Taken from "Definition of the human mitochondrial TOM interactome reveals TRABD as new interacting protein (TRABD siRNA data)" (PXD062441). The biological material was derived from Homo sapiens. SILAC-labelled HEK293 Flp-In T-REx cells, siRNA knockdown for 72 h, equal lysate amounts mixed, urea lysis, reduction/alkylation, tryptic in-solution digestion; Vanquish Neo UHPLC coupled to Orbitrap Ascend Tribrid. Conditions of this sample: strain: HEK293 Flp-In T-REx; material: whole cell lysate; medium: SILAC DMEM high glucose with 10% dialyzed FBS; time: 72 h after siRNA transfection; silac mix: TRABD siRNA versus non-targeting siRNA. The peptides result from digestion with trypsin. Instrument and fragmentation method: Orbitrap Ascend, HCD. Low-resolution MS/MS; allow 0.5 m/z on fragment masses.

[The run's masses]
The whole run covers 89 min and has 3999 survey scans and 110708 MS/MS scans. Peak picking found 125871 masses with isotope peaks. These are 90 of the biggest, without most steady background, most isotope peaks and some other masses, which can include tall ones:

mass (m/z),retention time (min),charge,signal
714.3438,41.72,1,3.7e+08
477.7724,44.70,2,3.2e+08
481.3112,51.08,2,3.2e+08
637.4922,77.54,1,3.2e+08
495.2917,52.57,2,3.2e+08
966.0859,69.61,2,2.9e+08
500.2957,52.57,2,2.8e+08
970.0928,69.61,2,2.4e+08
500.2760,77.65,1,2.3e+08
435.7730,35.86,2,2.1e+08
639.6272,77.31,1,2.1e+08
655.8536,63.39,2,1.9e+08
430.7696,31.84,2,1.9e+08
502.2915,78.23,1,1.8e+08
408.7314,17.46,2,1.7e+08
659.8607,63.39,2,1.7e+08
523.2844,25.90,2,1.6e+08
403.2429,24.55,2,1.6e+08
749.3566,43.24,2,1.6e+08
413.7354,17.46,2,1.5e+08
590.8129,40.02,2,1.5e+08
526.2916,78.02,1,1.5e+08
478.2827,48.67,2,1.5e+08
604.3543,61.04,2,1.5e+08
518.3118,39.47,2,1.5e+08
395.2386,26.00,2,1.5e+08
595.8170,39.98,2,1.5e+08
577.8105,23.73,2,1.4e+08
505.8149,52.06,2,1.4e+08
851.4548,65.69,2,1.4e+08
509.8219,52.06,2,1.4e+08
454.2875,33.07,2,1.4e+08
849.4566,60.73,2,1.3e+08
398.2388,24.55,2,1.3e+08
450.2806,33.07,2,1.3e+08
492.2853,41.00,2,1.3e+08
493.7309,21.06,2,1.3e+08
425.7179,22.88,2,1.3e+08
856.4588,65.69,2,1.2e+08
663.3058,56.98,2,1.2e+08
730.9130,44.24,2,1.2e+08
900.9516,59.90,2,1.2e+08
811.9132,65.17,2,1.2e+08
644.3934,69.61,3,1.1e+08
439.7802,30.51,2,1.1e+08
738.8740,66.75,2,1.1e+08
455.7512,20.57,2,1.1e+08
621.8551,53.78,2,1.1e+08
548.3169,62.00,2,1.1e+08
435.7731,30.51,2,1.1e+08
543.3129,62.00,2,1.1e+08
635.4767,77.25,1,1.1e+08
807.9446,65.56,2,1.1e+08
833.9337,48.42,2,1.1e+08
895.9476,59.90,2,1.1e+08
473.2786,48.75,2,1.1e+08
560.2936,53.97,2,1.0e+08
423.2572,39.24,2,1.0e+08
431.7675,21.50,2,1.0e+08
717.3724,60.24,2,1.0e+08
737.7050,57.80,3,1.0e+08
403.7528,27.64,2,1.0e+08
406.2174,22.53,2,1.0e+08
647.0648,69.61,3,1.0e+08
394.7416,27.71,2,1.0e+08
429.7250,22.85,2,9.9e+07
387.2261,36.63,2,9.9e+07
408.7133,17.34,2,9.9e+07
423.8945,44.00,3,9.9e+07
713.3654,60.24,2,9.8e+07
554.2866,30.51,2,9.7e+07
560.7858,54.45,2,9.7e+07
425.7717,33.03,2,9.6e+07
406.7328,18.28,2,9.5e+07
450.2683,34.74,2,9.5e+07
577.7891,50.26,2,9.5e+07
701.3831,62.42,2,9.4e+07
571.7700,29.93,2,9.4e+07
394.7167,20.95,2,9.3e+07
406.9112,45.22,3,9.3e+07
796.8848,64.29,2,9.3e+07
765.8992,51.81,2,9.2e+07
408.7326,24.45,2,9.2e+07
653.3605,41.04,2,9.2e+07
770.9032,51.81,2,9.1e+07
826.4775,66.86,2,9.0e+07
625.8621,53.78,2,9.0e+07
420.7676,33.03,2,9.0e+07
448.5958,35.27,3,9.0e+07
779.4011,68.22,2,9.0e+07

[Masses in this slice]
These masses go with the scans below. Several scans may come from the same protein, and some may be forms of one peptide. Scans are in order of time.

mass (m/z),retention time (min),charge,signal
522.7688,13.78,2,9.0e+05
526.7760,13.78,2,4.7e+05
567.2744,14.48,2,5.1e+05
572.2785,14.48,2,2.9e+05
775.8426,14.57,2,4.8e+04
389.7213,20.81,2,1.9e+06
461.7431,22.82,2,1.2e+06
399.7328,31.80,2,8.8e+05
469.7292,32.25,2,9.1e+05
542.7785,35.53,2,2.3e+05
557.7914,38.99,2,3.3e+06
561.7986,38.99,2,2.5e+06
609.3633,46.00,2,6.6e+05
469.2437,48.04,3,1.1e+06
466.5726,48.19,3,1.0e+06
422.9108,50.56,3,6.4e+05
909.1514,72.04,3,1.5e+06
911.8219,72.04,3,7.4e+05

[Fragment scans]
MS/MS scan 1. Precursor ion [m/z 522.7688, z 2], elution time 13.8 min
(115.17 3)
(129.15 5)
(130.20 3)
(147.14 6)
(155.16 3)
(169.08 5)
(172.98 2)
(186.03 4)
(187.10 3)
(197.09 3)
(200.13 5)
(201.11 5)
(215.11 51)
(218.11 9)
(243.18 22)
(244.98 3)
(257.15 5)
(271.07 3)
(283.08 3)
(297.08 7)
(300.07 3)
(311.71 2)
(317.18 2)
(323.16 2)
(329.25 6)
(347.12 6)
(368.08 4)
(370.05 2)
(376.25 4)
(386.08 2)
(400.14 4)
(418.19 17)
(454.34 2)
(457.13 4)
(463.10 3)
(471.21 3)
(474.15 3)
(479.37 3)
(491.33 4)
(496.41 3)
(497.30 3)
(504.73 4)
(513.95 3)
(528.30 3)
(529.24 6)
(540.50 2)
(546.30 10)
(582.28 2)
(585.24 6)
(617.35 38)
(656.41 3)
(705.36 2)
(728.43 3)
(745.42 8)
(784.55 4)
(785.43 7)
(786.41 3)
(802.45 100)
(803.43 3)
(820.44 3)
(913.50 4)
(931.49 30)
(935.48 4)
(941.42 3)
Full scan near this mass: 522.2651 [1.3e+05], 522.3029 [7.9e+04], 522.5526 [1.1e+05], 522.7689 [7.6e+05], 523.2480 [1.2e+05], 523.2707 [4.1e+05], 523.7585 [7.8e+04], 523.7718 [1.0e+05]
ID: LEGQAQAEAK, probability 0.99
Protein: Pescadillo homolog (PES1, O00541)
Fragment ions: 147.14 (y1), 218.11 (y2), 347.12 (y3), 418.19 (y4), 546.30 (y5), 617.35 (y6), 745.42 (y7), 802.45 (y8), 931.49 (y9), 243.18 (b2), 129.15 (y1-H2O), 200.13 (y2-H2O), 201.11 (y2-NH3), 329.25 (y3-H2O), 528.30 (y5-H2O), 529.24 (y5-NH3), 728.43 (y7-NH3), 785.43 (y8-NH3), 913.50 (y9-H2O), 215.11 (a2), 786.41 (y8-NH3 13C), 803.43 (y8 13C)

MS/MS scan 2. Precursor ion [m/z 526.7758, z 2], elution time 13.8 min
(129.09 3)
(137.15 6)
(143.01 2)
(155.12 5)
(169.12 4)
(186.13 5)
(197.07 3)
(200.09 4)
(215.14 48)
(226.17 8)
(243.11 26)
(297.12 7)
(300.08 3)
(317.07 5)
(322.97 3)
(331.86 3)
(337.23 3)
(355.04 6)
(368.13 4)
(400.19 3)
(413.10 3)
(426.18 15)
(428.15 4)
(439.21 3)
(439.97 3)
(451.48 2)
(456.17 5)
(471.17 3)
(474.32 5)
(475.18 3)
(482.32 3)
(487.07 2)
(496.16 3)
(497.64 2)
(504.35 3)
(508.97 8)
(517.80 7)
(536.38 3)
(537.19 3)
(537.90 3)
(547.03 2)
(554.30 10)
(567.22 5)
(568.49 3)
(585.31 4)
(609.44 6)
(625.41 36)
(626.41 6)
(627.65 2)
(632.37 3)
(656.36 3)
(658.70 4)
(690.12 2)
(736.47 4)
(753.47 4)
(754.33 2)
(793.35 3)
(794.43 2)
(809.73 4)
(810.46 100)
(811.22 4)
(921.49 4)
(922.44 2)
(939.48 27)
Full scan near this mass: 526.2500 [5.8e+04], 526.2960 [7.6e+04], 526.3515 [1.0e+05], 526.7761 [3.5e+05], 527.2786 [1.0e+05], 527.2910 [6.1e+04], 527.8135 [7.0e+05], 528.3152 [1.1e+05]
Against scan 1, the neutral mass is about 8.01 Da heavier. Shared peaks include that scan's b2. Moved by the same mass: that scan's y1 to 155.12, y2 to 226.17, y4 to 426.18, y5 to 554.30, y6 to 625.41.
ID: LEGQAQAEAK[Label:13C(6)15N(2)], probability 0.99
Protein: Pescadillo homolog (PES1, O00541)
Fragment ions: 155.12 (y1), 226.17 (y2), 426.18 (y4), 554.30 (y5), 625.41 (y6), 753.47 (y7), 810.46 (y8), 939.48 (y9), 243.11 (b2), 300.08 (b3), 428.15 (b4), 137.15 (y1-H2O), 337.23 (y3-H2O), 536.38 (y5-H2O), 736.47 (y7-NH3), 793.35 (y8-NH3), 921.49 (y9-H2O), 482.32 (b5-NH3), 215.14 (a2), 400.19 (a4), 626.41 (y6 13C), 754.33 (y7 13C)

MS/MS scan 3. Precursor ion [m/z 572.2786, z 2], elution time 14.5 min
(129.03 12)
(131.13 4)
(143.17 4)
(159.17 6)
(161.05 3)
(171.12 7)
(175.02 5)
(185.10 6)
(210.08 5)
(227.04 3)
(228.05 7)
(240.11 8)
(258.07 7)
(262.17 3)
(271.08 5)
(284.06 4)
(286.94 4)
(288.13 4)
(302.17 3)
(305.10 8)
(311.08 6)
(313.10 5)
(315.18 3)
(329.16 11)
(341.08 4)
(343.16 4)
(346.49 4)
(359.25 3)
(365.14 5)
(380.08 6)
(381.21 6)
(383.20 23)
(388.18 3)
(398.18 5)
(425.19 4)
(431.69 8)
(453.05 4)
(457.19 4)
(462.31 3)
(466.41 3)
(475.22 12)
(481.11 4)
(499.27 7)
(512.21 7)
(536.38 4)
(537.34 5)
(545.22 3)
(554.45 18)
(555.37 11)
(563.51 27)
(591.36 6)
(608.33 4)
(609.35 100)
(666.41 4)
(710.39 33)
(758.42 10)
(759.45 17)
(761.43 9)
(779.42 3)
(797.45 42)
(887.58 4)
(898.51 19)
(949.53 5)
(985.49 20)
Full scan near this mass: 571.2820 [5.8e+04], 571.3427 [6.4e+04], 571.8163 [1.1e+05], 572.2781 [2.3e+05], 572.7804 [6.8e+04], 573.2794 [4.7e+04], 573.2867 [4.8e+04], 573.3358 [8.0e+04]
ID: ASSTSTPEPTR[Label:13C(6)15N(4)], probability 0.99
Protein: Protein enabled homolog (ENAH, Q8N8S7)
Fragment ions: 185.10 (y1), 383.20 (y3), 512.21 (y4), 609.35 (y5), 710.39 (y6), 797.45 (y7), 898.51 (y8), 985.49 (y9), 159.17 (b2), 761.43 (b8), 591.36 (y5-H2O), 779.42 (y7-H2O), 228.05 (b3-H2O), 329.16 (b4-H2O), 131.13 (a2), 563.51 (precursor-H2O++)

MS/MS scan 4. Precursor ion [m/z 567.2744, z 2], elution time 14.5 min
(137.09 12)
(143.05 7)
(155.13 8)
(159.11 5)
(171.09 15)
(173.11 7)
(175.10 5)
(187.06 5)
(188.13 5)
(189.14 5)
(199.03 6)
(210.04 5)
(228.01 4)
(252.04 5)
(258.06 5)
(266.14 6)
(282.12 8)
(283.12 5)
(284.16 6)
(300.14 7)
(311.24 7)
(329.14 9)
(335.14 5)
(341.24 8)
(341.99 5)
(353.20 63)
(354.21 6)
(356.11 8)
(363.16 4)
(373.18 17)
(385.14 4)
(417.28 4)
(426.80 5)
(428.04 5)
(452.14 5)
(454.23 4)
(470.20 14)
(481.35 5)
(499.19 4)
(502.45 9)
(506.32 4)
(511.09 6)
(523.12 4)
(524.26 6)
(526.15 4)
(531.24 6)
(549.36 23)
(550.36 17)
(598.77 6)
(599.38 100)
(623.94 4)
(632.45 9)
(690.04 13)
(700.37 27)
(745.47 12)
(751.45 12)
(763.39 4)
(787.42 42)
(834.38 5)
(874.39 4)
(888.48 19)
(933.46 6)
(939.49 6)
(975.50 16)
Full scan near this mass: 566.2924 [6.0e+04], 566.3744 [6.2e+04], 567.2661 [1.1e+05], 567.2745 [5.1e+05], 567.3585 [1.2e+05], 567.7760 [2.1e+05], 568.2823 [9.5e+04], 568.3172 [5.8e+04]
Compared with scan 3, this peptide measures about 10.01 Da lighter. The peaks in common include that scan's b2. Shifted by that mass: that scan's y1 to 175.10, y3 to 373.18, y4 to 502.45, y5 to 599.38, y6 to 700.37.
ID: ASSTSTPEPTR, probability 0.99
Protein: Protein enabled homolog (ENAH, Q8N8S7)
Fragment ions: 175.10 (y1), 373.18 (y3), 502.45 (y4), 599.38 (y5), 700.37 (y6), 787.42 (y7), 888.48 (y8), 975.50 (y9), 159.11 (b2), 632.45 (b7), 329.14 (b4-H2O)

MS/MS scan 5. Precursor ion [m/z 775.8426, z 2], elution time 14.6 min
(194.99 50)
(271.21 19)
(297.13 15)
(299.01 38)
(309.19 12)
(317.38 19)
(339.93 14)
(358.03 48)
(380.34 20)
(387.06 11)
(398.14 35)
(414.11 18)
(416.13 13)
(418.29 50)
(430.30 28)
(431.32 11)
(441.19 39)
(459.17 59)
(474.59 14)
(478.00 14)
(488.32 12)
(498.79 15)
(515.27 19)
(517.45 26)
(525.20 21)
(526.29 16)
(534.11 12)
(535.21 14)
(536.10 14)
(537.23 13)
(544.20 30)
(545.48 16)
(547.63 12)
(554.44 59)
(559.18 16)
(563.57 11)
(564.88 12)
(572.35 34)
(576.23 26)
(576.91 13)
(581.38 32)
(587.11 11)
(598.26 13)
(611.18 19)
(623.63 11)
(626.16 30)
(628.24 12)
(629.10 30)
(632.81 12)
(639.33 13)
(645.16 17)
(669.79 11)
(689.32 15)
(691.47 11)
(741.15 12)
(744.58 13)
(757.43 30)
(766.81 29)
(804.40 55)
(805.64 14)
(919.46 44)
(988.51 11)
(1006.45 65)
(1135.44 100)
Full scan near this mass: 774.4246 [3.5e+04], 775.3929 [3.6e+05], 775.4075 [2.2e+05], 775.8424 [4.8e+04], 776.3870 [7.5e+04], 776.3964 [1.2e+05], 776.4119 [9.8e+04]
ID: TGGTVESDGSTESTGR[Label:13C(6)15N(4)], probability 0.90
Protein: Trinucleotide repeat-containing gene 6A protein (TNRC6A, Q8NDV7)
Fragment ions: 430.30 (y4), 804.40 (y8), 919.46 (y9), 1006.45 (y10), 1135.44 (y11), 416.13 (b5), 988.51 (y10-H2O), 766.81 (precursor-H2O++), 431.32 (y4 13C)

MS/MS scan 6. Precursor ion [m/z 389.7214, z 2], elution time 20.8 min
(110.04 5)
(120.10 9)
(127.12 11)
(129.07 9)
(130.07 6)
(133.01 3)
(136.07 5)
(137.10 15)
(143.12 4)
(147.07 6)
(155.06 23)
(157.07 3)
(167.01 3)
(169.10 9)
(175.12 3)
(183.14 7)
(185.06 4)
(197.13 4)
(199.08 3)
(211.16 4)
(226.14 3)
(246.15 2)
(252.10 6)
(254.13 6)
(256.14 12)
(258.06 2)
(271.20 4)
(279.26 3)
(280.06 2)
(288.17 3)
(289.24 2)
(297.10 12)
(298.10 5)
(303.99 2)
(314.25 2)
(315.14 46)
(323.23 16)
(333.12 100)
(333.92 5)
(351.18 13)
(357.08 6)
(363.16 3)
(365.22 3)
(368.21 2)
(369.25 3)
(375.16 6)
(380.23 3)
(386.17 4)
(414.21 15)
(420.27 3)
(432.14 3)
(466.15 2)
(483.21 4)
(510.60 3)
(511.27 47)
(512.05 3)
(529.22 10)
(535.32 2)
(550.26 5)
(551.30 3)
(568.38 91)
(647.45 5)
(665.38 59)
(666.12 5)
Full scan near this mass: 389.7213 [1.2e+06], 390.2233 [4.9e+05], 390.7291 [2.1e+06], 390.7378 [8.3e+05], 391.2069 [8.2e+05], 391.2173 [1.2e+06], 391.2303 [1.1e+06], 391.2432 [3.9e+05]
ID: IPGPVC[Carbamidomethyl]K[Label:13C(6)15N(2)], probability 0.99
Protein: Ribosome biogenesis protein BRX1 homolog (BRIX1, Q8TDN6)
Fragment ions: 155.06 (y1), 315.14 (y2), 414.21 (y3), 511.27 (y4), 256.14 (y4++), 568.38 (y5), 665.38 (y6), 333.12 (y6++), 211.16 (b2), 365.22 (b4), 137.10 (y1-H2O), 297.10 (y2-H2O), 183.14 (a2)

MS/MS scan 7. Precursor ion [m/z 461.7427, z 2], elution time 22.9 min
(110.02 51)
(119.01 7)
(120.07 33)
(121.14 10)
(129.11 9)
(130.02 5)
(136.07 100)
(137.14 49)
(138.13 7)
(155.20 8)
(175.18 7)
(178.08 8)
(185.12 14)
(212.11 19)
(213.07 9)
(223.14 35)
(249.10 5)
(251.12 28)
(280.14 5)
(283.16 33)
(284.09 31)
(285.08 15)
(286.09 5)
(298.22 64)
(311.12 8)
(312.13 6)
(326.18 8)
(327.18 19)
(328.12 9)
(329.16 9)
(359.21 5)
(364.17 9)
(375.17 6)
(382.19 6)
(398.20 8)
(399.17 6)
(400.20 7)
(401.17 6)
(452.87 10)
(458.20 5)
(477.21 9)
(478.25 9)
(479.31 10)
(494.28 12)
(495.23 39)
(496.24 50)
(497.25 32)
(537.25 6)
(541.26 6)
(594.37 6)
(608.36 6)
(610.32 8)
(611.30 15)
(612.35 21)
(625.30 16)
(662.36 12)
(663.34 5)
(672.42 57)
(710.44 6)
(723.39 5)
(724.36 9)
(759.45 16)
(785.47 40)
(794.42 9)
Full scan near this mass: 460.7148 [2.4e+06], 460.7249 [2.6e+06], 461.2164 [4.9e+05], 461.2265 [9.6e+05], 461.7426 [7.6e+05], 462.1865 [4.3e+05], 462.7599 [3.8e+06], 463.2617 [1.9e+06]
ID: HLMQDLR[Label:13C(6)15N(4)], probability 0.99
Protein: Ribosome biogenesis protein BRX1 homolog (BRIX1, Q8TDN6)
Fragment ions: 185.12 (y1), 298.22 (y2), 541.26 (y4), 672.42 (y5), 785.47 (y6), 251.12 (b2), 382.19 (b3), 625.30 (b5), 280.14 (y2-H2O), 364.17 (b3-H2O), 608.36 (b5-NH3), 223.14 (a2), 710.44 (a6), 452.87 (precursor-H2O++)

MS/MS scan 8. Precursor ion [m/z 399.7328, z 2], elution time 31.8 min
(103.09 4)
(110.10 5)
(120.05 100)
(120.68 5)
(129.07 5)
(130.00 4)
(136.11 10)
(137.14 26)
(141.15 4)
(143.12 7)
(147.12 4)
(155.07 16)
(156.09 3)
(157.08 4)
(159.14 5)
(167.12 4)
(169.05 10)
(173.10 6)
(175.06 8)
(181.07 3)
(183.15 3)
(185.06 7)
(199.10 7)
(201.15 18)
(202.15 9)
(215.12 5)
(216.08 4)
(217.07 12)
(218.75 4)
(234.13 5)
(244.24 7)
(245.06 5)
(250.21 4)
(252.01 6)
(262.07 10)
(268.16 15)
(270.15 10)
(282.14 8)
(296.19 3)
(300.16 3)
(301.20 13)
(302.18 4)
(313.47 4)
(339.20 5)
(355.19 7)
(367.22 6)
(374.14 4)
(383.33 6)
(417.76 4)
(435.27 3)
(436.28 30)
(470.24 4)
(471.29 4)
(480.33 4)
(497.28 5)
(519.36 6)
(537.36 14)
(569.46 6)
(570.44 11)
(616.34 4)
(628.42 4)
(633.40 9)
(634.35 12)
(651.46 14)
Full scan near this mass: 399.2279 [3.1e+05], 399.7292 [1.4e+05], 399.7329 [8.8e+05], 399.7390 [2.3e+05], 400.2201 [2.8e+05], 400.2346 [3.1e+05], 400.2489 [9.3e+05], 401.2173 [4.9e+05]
ID: FNTPALK[Label:13C(6)15N(2)], probability 0.99
Protein: Tyrosine--tRNA ligase, cytoplasmic (YARS1, P54577)
Fragment ions: 155.07 (y1), 268.16 (y2), 339.20 (y3), 436.28 (y4), 537.36 (y5), 651.46 (y6), 262.07 (b2), 137.14 (y1-H2O), 250.21 (y2-H2O), 519.36 (y5-H2O), 633.40 (y6-H2O), 634.35 (y6-NH3), 234.13 (a2)

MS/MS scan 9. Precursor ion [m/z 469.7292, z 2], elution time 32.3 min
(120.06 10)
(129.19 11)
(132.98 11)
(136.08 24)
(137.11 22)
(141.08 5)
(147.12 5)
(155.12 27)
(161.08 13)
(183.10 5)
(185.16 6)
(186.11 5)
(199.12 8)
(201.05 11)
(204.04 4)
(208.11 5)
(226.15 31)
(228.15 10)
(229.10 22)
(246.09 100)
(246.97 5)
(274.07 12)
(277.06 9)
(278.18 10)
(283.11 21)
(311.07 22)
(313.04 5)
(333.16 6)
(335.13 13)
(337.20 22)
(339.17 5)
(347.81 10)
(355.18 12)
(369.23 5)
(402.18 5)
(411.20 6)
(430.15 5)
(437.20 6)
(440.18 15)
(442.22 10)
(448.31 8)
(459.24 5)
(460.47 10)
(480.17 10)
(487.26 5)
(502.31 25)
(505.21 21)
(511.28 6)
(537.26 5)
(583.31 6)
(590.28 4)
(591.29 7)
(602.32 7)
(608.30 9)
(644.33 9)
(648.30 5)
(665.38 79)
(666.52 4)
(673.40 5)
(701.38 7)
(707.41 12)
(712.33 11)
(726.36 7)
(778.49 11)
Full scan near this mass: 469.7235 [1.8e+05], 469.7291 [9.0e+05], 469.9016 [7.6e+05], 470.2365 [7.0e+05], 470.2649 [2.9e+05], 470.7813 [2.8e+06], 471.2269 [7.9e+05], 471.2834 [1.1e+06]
ID: C[Carbamidomethyl]IYFEAK[Label:13C(6)15N(2)], probability 0.99
Protein: Ribosome biogenesis protein BRX1 homolog (BRIX1, Q8TDN6)
Fragment ions: 155.12 (y1), 226.15 (y2), 355.18 (y3), 502.31 (y4), 665.38 (y5), 333.16 (y5++), 778.49 (y6), 274.07 (b2), 437.20 (b3), 208.11 (y2-H2O), 337.20 (y3-H2O), 648.30 (y5-NH3), 132.98 (a1), 246.09 (a2), 120.06 (immonium F), 136.08 (immonium Y), 666.52 (y5 13C)

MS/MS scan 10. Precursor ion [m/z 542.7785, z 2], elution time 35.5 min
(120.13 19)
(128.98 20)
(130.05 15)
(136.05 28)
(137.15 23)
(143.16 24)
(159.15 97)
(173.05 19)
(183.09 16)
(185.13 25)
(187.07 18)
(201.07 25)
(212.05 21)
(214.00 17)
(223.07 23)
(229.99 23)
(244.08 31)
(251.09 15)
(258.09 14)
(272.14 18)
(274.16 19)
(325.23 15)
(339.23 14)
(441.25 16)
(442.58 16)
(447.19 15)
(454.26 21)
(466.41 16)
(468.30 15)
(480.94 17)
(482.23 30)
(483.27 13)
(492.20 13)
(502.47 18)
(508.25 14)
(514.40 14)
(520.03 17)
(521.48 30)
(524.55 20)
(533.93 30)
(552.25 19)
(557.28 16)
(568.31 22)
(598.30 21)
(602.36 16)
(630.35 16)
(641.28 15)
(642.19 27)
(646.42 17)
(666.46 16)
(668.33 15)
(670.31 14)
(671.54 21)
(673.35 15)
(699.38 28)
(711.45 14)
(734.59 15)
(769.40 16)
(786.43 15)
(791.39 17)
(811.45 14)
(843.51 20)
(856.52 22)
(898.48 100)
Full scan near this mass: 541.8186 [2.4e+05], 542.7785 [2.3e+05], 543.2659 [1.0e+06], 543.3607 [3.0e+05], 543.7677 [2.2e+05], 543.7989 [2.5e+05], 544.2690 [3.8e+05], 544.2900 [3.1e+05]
ID: SVSGWNELGK[Label:13C(6)15N(2)], probability 0.99
Protein: Trinucleotide repeat-containing gene 6A protein (TNRC6A, Q8NDV7)
Fragment ions: 212.05 (y2), 325.23 (y3), 454.26 (y4), 568.31 (y5), 811.45 (y7), 898.48 (y8), 187.07 (b2), 274.16 (b3), 533.93 (precursor-H2O++)

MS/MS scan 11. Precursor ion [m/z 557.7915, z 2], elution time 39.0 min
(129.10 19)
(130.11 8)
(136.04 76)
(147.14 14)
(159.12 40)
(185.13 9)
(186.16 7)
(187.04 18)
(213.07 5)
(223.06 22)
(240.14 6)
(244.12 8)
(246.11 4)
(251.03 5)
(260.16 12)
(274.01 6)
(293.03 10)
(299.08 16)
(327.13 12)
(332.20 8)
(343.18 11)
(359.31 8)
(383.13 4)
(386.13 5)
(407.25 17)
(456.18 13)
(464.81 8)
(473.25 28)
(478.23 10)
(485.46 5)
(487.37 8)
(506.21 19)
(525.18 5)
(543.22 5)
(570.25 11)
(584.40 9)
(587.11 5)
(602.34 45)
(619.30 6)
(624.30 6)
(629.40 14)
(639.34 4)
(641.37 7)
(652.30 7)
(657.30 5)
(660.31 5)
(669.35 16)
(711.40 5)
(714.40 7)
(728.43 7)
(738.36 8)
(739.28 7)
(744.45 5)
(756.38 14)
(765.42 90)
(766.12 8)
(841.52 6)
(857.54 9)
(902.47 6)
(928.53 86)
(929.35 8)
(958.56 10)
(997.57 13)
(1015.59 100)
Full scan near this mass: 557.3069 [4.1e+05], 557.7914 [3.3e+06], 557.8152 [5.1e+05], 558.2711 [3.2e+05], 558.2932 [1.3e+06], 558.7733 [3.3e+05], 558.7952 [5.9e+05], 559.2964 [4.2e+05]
ID: VSYYENVIK, probability 0.99
Protein: Tyrosine--tRNA ligase, cytoplasmic (YARS1, P54577)
Fragment ions: 147.14 (y1), 260.16 (y2), 359.31 (y3), 473.25 (y4), 602.34 (y5), 765.42 (y6), 383.13 (y6++), 928.53 (y7), 464.81 (y7++), 1015.59 (y8), 187.04 (b2), 756.38 (b6), 129.10 (y1-H2O), 584.40 (y5-H2O), 997.57 (y8-H2O), 332.20 (b3-H2O), 624.30 (b5-H2O), 738.36 (b6-H2O), 159.12 (a2), 136.04 (immonium Y), 929.35 (y7 13C)

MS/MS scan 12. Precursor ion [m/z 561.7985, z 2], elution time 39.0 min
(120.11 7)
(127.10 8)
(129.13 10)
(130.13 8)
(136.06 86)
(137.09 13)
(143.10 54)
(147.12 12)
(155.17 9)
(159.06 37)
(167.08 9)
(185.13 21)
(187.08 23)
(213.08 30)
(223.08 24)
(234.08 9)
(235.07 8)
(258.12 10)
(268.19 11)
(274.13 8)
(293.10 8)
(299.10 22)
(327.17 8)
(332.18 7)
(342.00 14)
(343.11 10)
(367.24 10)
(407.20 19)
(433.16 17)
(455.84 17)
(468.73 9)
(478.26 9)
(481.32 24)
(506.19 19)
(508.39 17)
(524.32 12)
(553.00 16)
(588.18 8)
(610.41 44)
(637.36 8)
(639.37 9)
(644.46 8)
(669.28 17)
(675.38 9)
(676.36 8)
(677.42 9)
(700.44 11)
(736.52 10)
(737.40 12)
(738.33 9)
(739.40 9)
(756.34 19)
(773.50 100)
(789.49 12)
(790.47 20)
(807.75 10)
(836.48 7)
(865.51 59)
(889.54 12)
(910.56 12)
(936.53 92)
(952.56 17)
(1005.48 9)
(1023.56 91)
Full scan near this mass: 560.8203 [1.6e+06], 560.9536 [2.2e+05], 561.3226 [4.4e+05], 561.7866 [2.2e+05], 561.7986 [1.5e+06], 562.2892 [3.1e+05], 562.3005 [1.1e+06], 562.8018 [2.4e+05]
Relative to scan 11, this peptide measures about 8.01 Da heavier. Recurring here: scan 11's b2 and b6. Moved by the same mass: scan 11's y1 to 155.17, y2 to 268.19, y3 to 367.24, y4 to 481.32, y5 to 610.41.
ID: VSYYENVIK[Label:13C(6)15N(2)], probability 0.99
Protein: Tyrosine--tRNA ligase, cytoplasmic (YARS1, P54577)
Fragment ions: 155.17 (y1), 268.19 (y2), 367.24 (y3), 481.32 (y4), 610.41 (y5), 773.50 (y6), 936.53 (y7), 1023.56 (y8), 187.08 (b2), 756.34 (b6), 332.18 (b3-H2O), 159.06 (a2), 553.00 (precursor-H2O++), 136.06 (immonium Y)

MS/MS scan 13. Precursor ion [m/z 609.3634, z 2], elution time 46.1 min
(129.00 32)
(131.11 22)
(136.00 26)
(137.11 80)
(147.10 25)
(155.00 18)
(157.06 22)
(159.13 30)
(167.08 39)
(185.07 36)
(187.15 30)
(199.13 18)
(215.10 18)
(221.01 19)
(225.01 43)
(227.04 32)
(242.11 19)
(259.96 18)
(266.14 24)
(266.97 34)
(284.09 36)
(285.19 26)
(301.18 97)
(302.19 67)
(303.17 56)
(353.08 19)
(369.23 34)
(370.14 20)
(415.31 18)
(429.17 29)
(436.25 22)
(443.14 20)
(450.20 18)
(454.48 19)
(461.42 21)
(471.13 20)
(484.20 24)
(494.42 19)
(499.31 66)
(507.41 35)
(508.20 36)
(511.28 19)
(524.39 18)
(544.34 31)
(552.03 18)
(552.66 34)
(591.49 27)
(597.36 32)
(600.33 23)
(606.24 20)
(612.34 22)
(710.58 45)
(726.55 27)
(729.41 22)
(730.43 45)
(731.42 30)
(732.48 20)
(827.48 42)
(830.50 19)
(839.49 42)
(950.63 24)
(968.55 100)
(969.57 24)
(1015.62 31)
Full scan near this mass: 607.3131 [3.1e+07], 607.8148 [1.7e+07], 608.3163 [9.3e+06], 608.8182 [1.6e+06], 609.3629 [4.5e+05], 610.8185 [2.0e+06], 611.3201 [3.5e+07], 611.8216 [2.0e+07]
ID: LK[Label:13C(6)15N(2)]EELIDAIR[Label:13C(6)15N(4)], probability 0.99
Protein: Protein enabled homolog (ENAH, Q8N8S7)
Fragment ions: 185.07 (y1), 369.23 (y3), 484.20 (y4), 597.36 (y5), 710.58 (y6), 839.49 (y7), 968.55 (y8), 508.20 (b4), 167.08 (y1-H2O), 1015.62 (b9-H2O), 600.33 (precursor-H2O++), 969.57 (y8 13C)

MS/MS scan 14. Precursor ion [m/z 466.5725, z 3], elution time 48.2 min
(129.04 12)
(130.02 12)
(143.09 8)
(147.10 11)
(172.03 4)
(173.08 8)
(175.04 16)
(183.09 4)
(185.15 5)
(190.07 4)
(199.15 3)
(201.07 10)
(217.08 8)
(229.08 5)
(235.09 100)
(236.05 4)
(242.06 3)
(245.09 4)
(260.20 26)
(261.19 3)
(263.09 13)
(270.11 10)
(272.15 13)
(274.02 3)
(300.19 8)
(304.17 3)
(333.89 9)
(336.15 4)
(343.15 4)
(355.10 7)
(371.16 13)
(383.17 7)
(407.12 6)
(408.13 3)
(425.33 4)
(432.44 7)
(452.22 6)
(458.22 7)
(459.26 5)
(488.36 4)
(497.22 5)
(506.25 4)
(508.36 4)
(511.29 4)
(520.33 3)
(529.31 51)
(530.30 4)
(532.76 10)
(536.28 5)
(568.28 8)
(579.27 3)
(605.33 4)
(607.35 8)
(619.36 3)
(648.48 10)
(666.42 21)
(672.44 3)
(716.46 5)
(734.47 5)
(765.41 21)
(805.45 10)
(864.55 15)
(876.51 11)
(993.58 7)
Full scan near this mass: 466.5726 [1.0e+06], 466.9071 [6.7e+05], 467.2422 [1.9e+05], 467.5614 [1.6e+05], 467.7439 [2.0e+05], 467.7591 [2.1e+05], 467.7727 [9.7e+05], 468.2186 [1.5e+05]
ID: DFAAEVVHPGDLK, probability 0.99
Protein: Tyrosine--tRNA ligase, cytoplasmic (YARS1, P54577)
Fragment ions: 147.10 (y1), 260.20 (y2), 529.31 (y5), 666.42 (y6), 333.89 (y6++), 765.41 (y7), 383.17 (y7++), 864.55 (y8), 993.58 (y9), 497.22 (y9++), 532.76 (y10++), 568.28 (y11++), 263.09 (b2), 129.04 (y1-H2O), 511.29 (y5-H2O), 245.09 (b2-H2O), 235.09 (a2), 506.25 (a5), 530.30 (y5 13C)

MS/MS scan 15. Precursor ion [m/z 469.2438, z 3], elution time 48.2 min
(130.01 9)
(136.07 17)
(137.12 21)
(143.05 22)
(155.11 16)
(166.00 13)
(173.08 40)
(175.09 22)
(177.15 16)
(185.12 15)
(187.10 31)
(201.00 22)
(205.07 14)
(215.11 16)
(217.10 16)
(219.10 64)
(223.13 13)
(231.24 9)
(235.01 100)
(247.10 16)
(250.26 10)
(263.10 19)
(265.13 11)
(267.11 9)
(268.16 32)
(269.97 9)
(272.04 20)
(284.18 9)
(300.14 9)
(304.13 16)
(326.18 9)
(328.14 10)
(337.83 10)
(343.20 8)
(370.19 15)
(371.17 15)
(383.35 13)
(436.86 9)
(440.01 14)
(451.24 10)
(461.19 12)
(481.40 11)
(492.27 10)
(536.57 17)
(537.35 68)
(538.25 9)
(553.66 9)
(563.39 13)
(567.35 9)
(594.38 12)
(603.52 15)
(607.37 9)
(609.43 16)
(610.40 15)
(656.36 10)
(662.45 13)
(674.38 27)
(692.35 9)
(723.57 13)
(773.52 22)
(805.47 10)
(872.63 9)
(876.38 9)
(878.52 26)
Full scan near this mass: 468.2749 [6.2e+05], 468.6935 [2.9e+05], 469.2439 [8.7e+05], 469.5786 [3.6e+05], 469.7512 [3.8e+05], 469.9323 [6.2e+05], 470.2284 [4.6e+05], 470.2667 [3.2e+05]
Against scan 14, this peptide measures about 8.01 Da heavier. Recurring here: that scan's b2. Moved by the same mass, divided by the ion's charge: scan 14's y1 to 155.11, y2 to 268.16, y5 to 537.35, y6 to 674.38, y6++ to 337.83.
ID: DFAAEVVHPGDLK[Label:13C(6)15N(2)], probability 0.99
Protein: Tyrosine--tRNA ligase, cytoplasmic (YARS1, P54577)
Fragment ions: 155.11 (y1), 268.16 (y2), 383.35 (y3), 537.35 (y5), 674.38 (y6), 337.83 (y6++), 773.52 (y7), 436.86 (y8++), 263.10 (b2), 137.12 (y1-H2O), 235.01 (a2), 538.25 (y5 13C)

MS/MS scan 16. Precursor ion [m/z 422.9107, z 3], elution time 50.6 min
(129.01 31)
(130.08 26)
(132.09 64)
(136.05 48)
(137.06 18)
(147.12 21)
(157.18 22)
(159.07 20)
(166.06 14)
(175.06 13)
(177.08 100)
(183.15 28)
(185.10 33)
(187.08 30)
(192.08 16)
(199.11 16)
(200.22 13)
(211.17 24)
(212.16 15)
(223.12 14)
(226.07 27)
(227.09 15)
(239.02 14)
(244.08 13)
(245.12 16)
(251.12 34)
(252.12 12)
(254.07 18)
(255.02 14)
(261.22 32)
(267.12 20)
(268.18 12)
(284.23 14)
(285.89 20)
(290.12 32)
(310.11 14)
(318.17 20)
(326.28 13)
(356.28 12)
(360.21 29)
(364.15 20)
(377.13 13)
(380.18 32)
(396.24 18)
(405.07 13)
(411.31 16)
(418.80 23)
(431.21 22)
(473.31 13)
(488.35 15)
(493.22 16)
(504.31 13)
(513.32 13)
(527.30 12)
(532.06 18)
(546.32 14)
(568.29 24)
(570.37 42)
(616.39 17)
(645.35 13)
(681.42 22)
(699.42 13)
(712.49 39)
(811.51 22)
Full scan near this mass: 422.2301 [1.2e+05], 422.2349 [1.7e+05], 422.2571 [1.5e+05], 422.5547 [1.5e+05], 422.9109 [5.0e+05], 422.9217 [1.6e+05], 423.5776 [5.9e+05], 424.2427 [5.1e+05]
ID: [Carbamidomethyl]-FLLHEPIVNK, probability 0.90
Protein: Pescadillo homolog (PES1, O00541)
Fragment ions: 147.12 (y1), 261.22 (y2), 360.21 (y3), 473.31 (y4), 570.37 (y5), 285.89 (y5++), 699.42 (y6), 418.80 (y7++), 532.06 (y9++), 318.17 (b2), 431.21 (b3), 568.29 (b4), 129.01 (y1-H2O), 244.08 (y2-NH3), 177.08 (a1), 290.12 (a2)

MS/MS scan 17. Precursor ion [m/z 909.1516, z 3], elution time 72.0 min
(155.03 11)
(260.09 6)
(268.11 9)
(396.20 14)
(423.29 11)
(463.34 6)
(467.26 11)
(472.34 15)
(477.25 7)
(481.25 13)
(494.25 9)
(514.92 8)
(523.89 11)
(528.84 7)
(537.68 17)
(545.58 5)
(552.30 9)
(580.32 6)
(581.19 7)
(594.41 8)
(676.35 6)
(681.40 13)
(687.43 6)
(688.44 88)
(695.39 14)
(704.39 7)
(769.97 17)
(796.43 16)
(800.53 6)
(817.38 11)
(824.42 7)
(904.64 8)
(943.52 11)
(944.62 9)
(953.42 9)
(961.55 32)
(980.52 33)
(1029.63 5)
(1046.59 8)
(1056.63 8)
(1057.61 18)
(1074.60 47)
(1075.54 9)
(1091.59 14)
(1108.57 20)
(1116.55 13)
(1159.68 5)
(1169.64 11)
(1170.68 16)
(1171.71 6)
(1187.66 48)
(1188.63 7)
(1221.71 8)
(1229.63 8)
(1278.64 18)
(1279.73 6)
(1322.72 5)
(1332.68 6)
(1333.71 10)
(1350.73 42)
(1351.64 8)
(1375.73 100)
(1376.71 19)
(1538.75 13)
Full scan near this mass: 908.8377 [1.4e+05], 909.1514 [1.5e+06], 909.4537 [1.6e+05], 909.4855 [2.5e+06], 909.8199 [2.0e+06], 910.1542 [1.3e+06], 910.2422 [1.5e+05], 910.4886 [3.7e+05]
ID: QVEHPLLSGLLYPGLQALDEEYLK, probability 0.99
Protein: Tyrosine--tRNA ligase, cytoplasmic (YARS1, P54577)
Fragment ions: 260.09 (y2), 423.29 (y3), 552.30 (y4), 681.40 (y5), 796.43 (y6), 980.52 (y8), 1108.57 (y9), 1221.71 (y10), 1278.64 (y11), 1375.73 (y12), 688.44 (y12++), 1538.75 (y13), 769.97 (y13++), 1116.55 (y20++), 494.25 (b4), 704.39 (b6), 817.38 (b7), 904.64 (b8), 961.55 (b9), 481.25 (b9++), 1074.60 (b10), 537.68 (b10++), 1187.66 (b11), 594.41 (b11++), 1350.73 (b12), 1091.59 (y9-NH3), 477.25 (b4-NH3), 687.43 (b6-NH3), 943.52 (b9-H2O), 1056.63 (b10-H2O), 1057.61 (b10-NH3), 1169.64 (b11-H2O), 1170.68 (b11-NH3), 1332.68 (b12-H2O), 1333.71 (b12-NH3), 1046.59 (a10), 1159.68 (a11), 1075.54 (b10 13C), 1171.71 (b11-NH3 13C), 1188.63 (b11 13C), 1279.73 (y11 13C), 1351.64 (b12 13C), 1376.71 (y12 13C)

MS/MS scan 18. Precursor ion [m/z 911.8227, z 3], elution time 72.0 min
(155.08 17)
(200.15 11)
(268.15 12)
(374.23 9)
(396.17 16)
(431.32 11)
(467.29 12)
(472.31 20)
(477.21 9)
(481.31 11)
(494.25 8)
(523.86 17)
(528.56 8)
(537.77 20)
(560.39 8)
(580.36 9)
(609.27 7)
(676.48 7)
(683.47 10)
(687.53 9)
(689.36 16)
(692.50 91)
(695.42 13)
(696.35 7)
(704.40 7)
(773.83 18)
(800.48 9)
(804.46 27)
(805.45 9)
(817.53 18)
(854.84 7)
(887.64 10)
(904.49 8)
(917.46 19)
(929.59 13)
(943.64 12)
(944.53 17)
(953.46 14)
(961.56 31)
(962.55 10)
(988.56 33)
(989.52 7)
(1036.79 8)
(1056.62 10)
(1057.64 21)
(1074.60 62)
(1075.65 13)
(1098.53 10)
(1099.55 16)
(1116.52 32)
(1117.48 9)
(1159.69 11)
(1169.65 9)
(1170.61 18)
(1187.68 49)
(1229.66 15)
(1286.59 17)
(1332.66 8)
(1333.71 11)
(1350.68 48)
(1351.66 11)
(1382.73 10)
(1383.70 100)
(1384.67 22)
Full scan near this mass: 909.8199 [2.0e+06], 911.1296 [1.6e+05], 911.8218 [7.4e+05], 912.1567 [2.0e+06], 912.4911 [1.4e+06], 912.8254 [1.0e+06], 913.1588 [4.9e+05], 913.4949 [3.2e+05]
Compared with scan 17, the neutral mass is about 8.01 Da heavier. Shared peaks include that scan's b7, b8, b9, b9++, b10, b10++, b11 and b12. Moved by the same mass: that scan's y2 to 268.15, y3 to 431.32, y4 to 560.39, y5 to 689.36, y6 to 804.46.
ID: QVEHPLLSGLLYPGLQALDEEYLK[Label:13C(6)15N(2)], probability 0.99
Protein: Tyrosine--tRNA ligase, cytoplasmic (YARS1, P54577)
Fragment ions: 155.08 (y1), 268.15 (y2), 431.32 (y3), 560.39 (y4), 689.36 (y5), 804.46 (y6), 917.46 (y7), 988.56 (y8), 1116.52 (y9), 1229.66 (y10), 1286.59 (y11), 1383.70 (y12), 692.50 (y12++), 773.83 (y13++), 494.25 (b4), 704.40 (b6), 817.53 (b7), 904.49 (b8), 961.56 (b9), 481.31 (b9++), 1074.60 (b10), 537.77 (b10++), 1187.68 (b11), 1350.68 (b12), 1098.53 (y9-H2O), 1099.55 (y9-NH3), 683.47 (y12-H2O++), 477.21 (b4-NH3), 944.53 (b9-NH3), 1056.62 (b10-H2O), 1057.64 (b10-NH3), 1169.65 (b11-H2O), 1170.61 (b11-NH3), 1332.66 (b12-H2O), 1333.71 (b12-NH3), 200.15 (a2), 1159.69 (a11), 800.48 (b7-NH3 or b15-H2O++), 805.45 (y6 13C), 962.55 (b9 13C), 989.52 (y8 13C), 1075.65 (b10 13C), 1117.48 (y9 13C), 1351.66 (b12 13C), 1384.67 (y12 13C)

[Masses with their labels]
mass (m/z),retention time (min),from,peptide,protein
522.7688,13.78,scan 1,LEGQAQAEAK,PES1
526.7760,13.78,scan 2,LEGQAQAEAK[Label:13C(6)15N(2)],PES1
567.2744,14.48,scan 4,ASSTSTPEPTR,ENAH
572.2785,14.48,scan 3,ASSTSTPEPTR[Label:13C(6)15N(4)],ENAH
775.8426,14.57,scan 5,TGGTVESDGSTESTGR[Label:13C(6)15N(4)],TNRC6A
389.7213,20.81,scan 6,IPGPVC[Carbamidomethyl]K[Label:13C(6)15N(2)],BRIX1
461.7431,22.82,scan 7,HLMQDLR[Label:13C(6)15N(4)],BRIX1
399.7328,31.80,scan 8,FNTPALK[Label:13C(6)15N(2)],YARS1
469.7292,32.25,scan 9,C[Carbamidomethyl]IYFEAK[Label:13C(6)15N(2)],BRIX1
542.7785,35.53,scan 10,SVSGWNELGK[Label:13C(6)15N(2)],TNRC6A
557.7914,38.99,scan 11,VSYYENVIK,YARS1
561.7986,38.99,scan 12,VSYYENVIK[Label:13C(6)15N(2)],YARS1
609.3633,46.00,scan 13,LK[Label:13C(6)15N(2)]EELIDAIR[Label:13C(6)15N(4)],ENAH
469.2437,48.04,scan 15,DFAAEVVHPGDLK[Label:13C(6)15N(2)],YARS1
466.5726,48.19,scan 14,DFAAEVVHPGDLK,YARS1
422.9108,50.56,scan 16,[Carbamidomethyl]-FLLHEPIVNK,PES1
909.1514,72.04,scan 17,QVEHPLLSGLLYPGLQALDEEYLK,YARS1
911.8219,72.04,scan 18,QVEHPLLSGLLYPGLQALDEEYLK[Label:13C(6)15N(2)],YARS1

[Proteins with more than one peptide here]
- Scans 1, 2 and 16: 2 peptides of Pescadillo homolog (PES1, O00541). These scans cover residues 72-81 and 250-259 of its 588 residues.
- Scans 3, 4 and 13: 2 peptides of Protein enabled homolog (ENAH, Q8N8S7). These scans cover residues 484-494 and 573-582 of its 591 residues.
- Scans 5 and 10: 2 peptides of Trinucleotide repeat-containing gene 6A protein (TNRC6A, Q8NDV7). These scans cover residues 666-681 and 883-892 of its 1962 residues.
- Scans 6, 7 and 9: 3 peptides of Ribosome biogenesis protein BRX1 homolog (BRIX1, Q8TDN6). These scans cover residues 47-53, 76-82 and 115-121 of its 353 residues.
- Scans 8, 11, 12, 14, 15, 17 and 18: 4 peptides of Tyrosine--tRNA ligase, cytoplasmic (YARS1, P54577). These scans cover residues 94-102, 155-178, 298-310 and 328-334 of its 528 residues.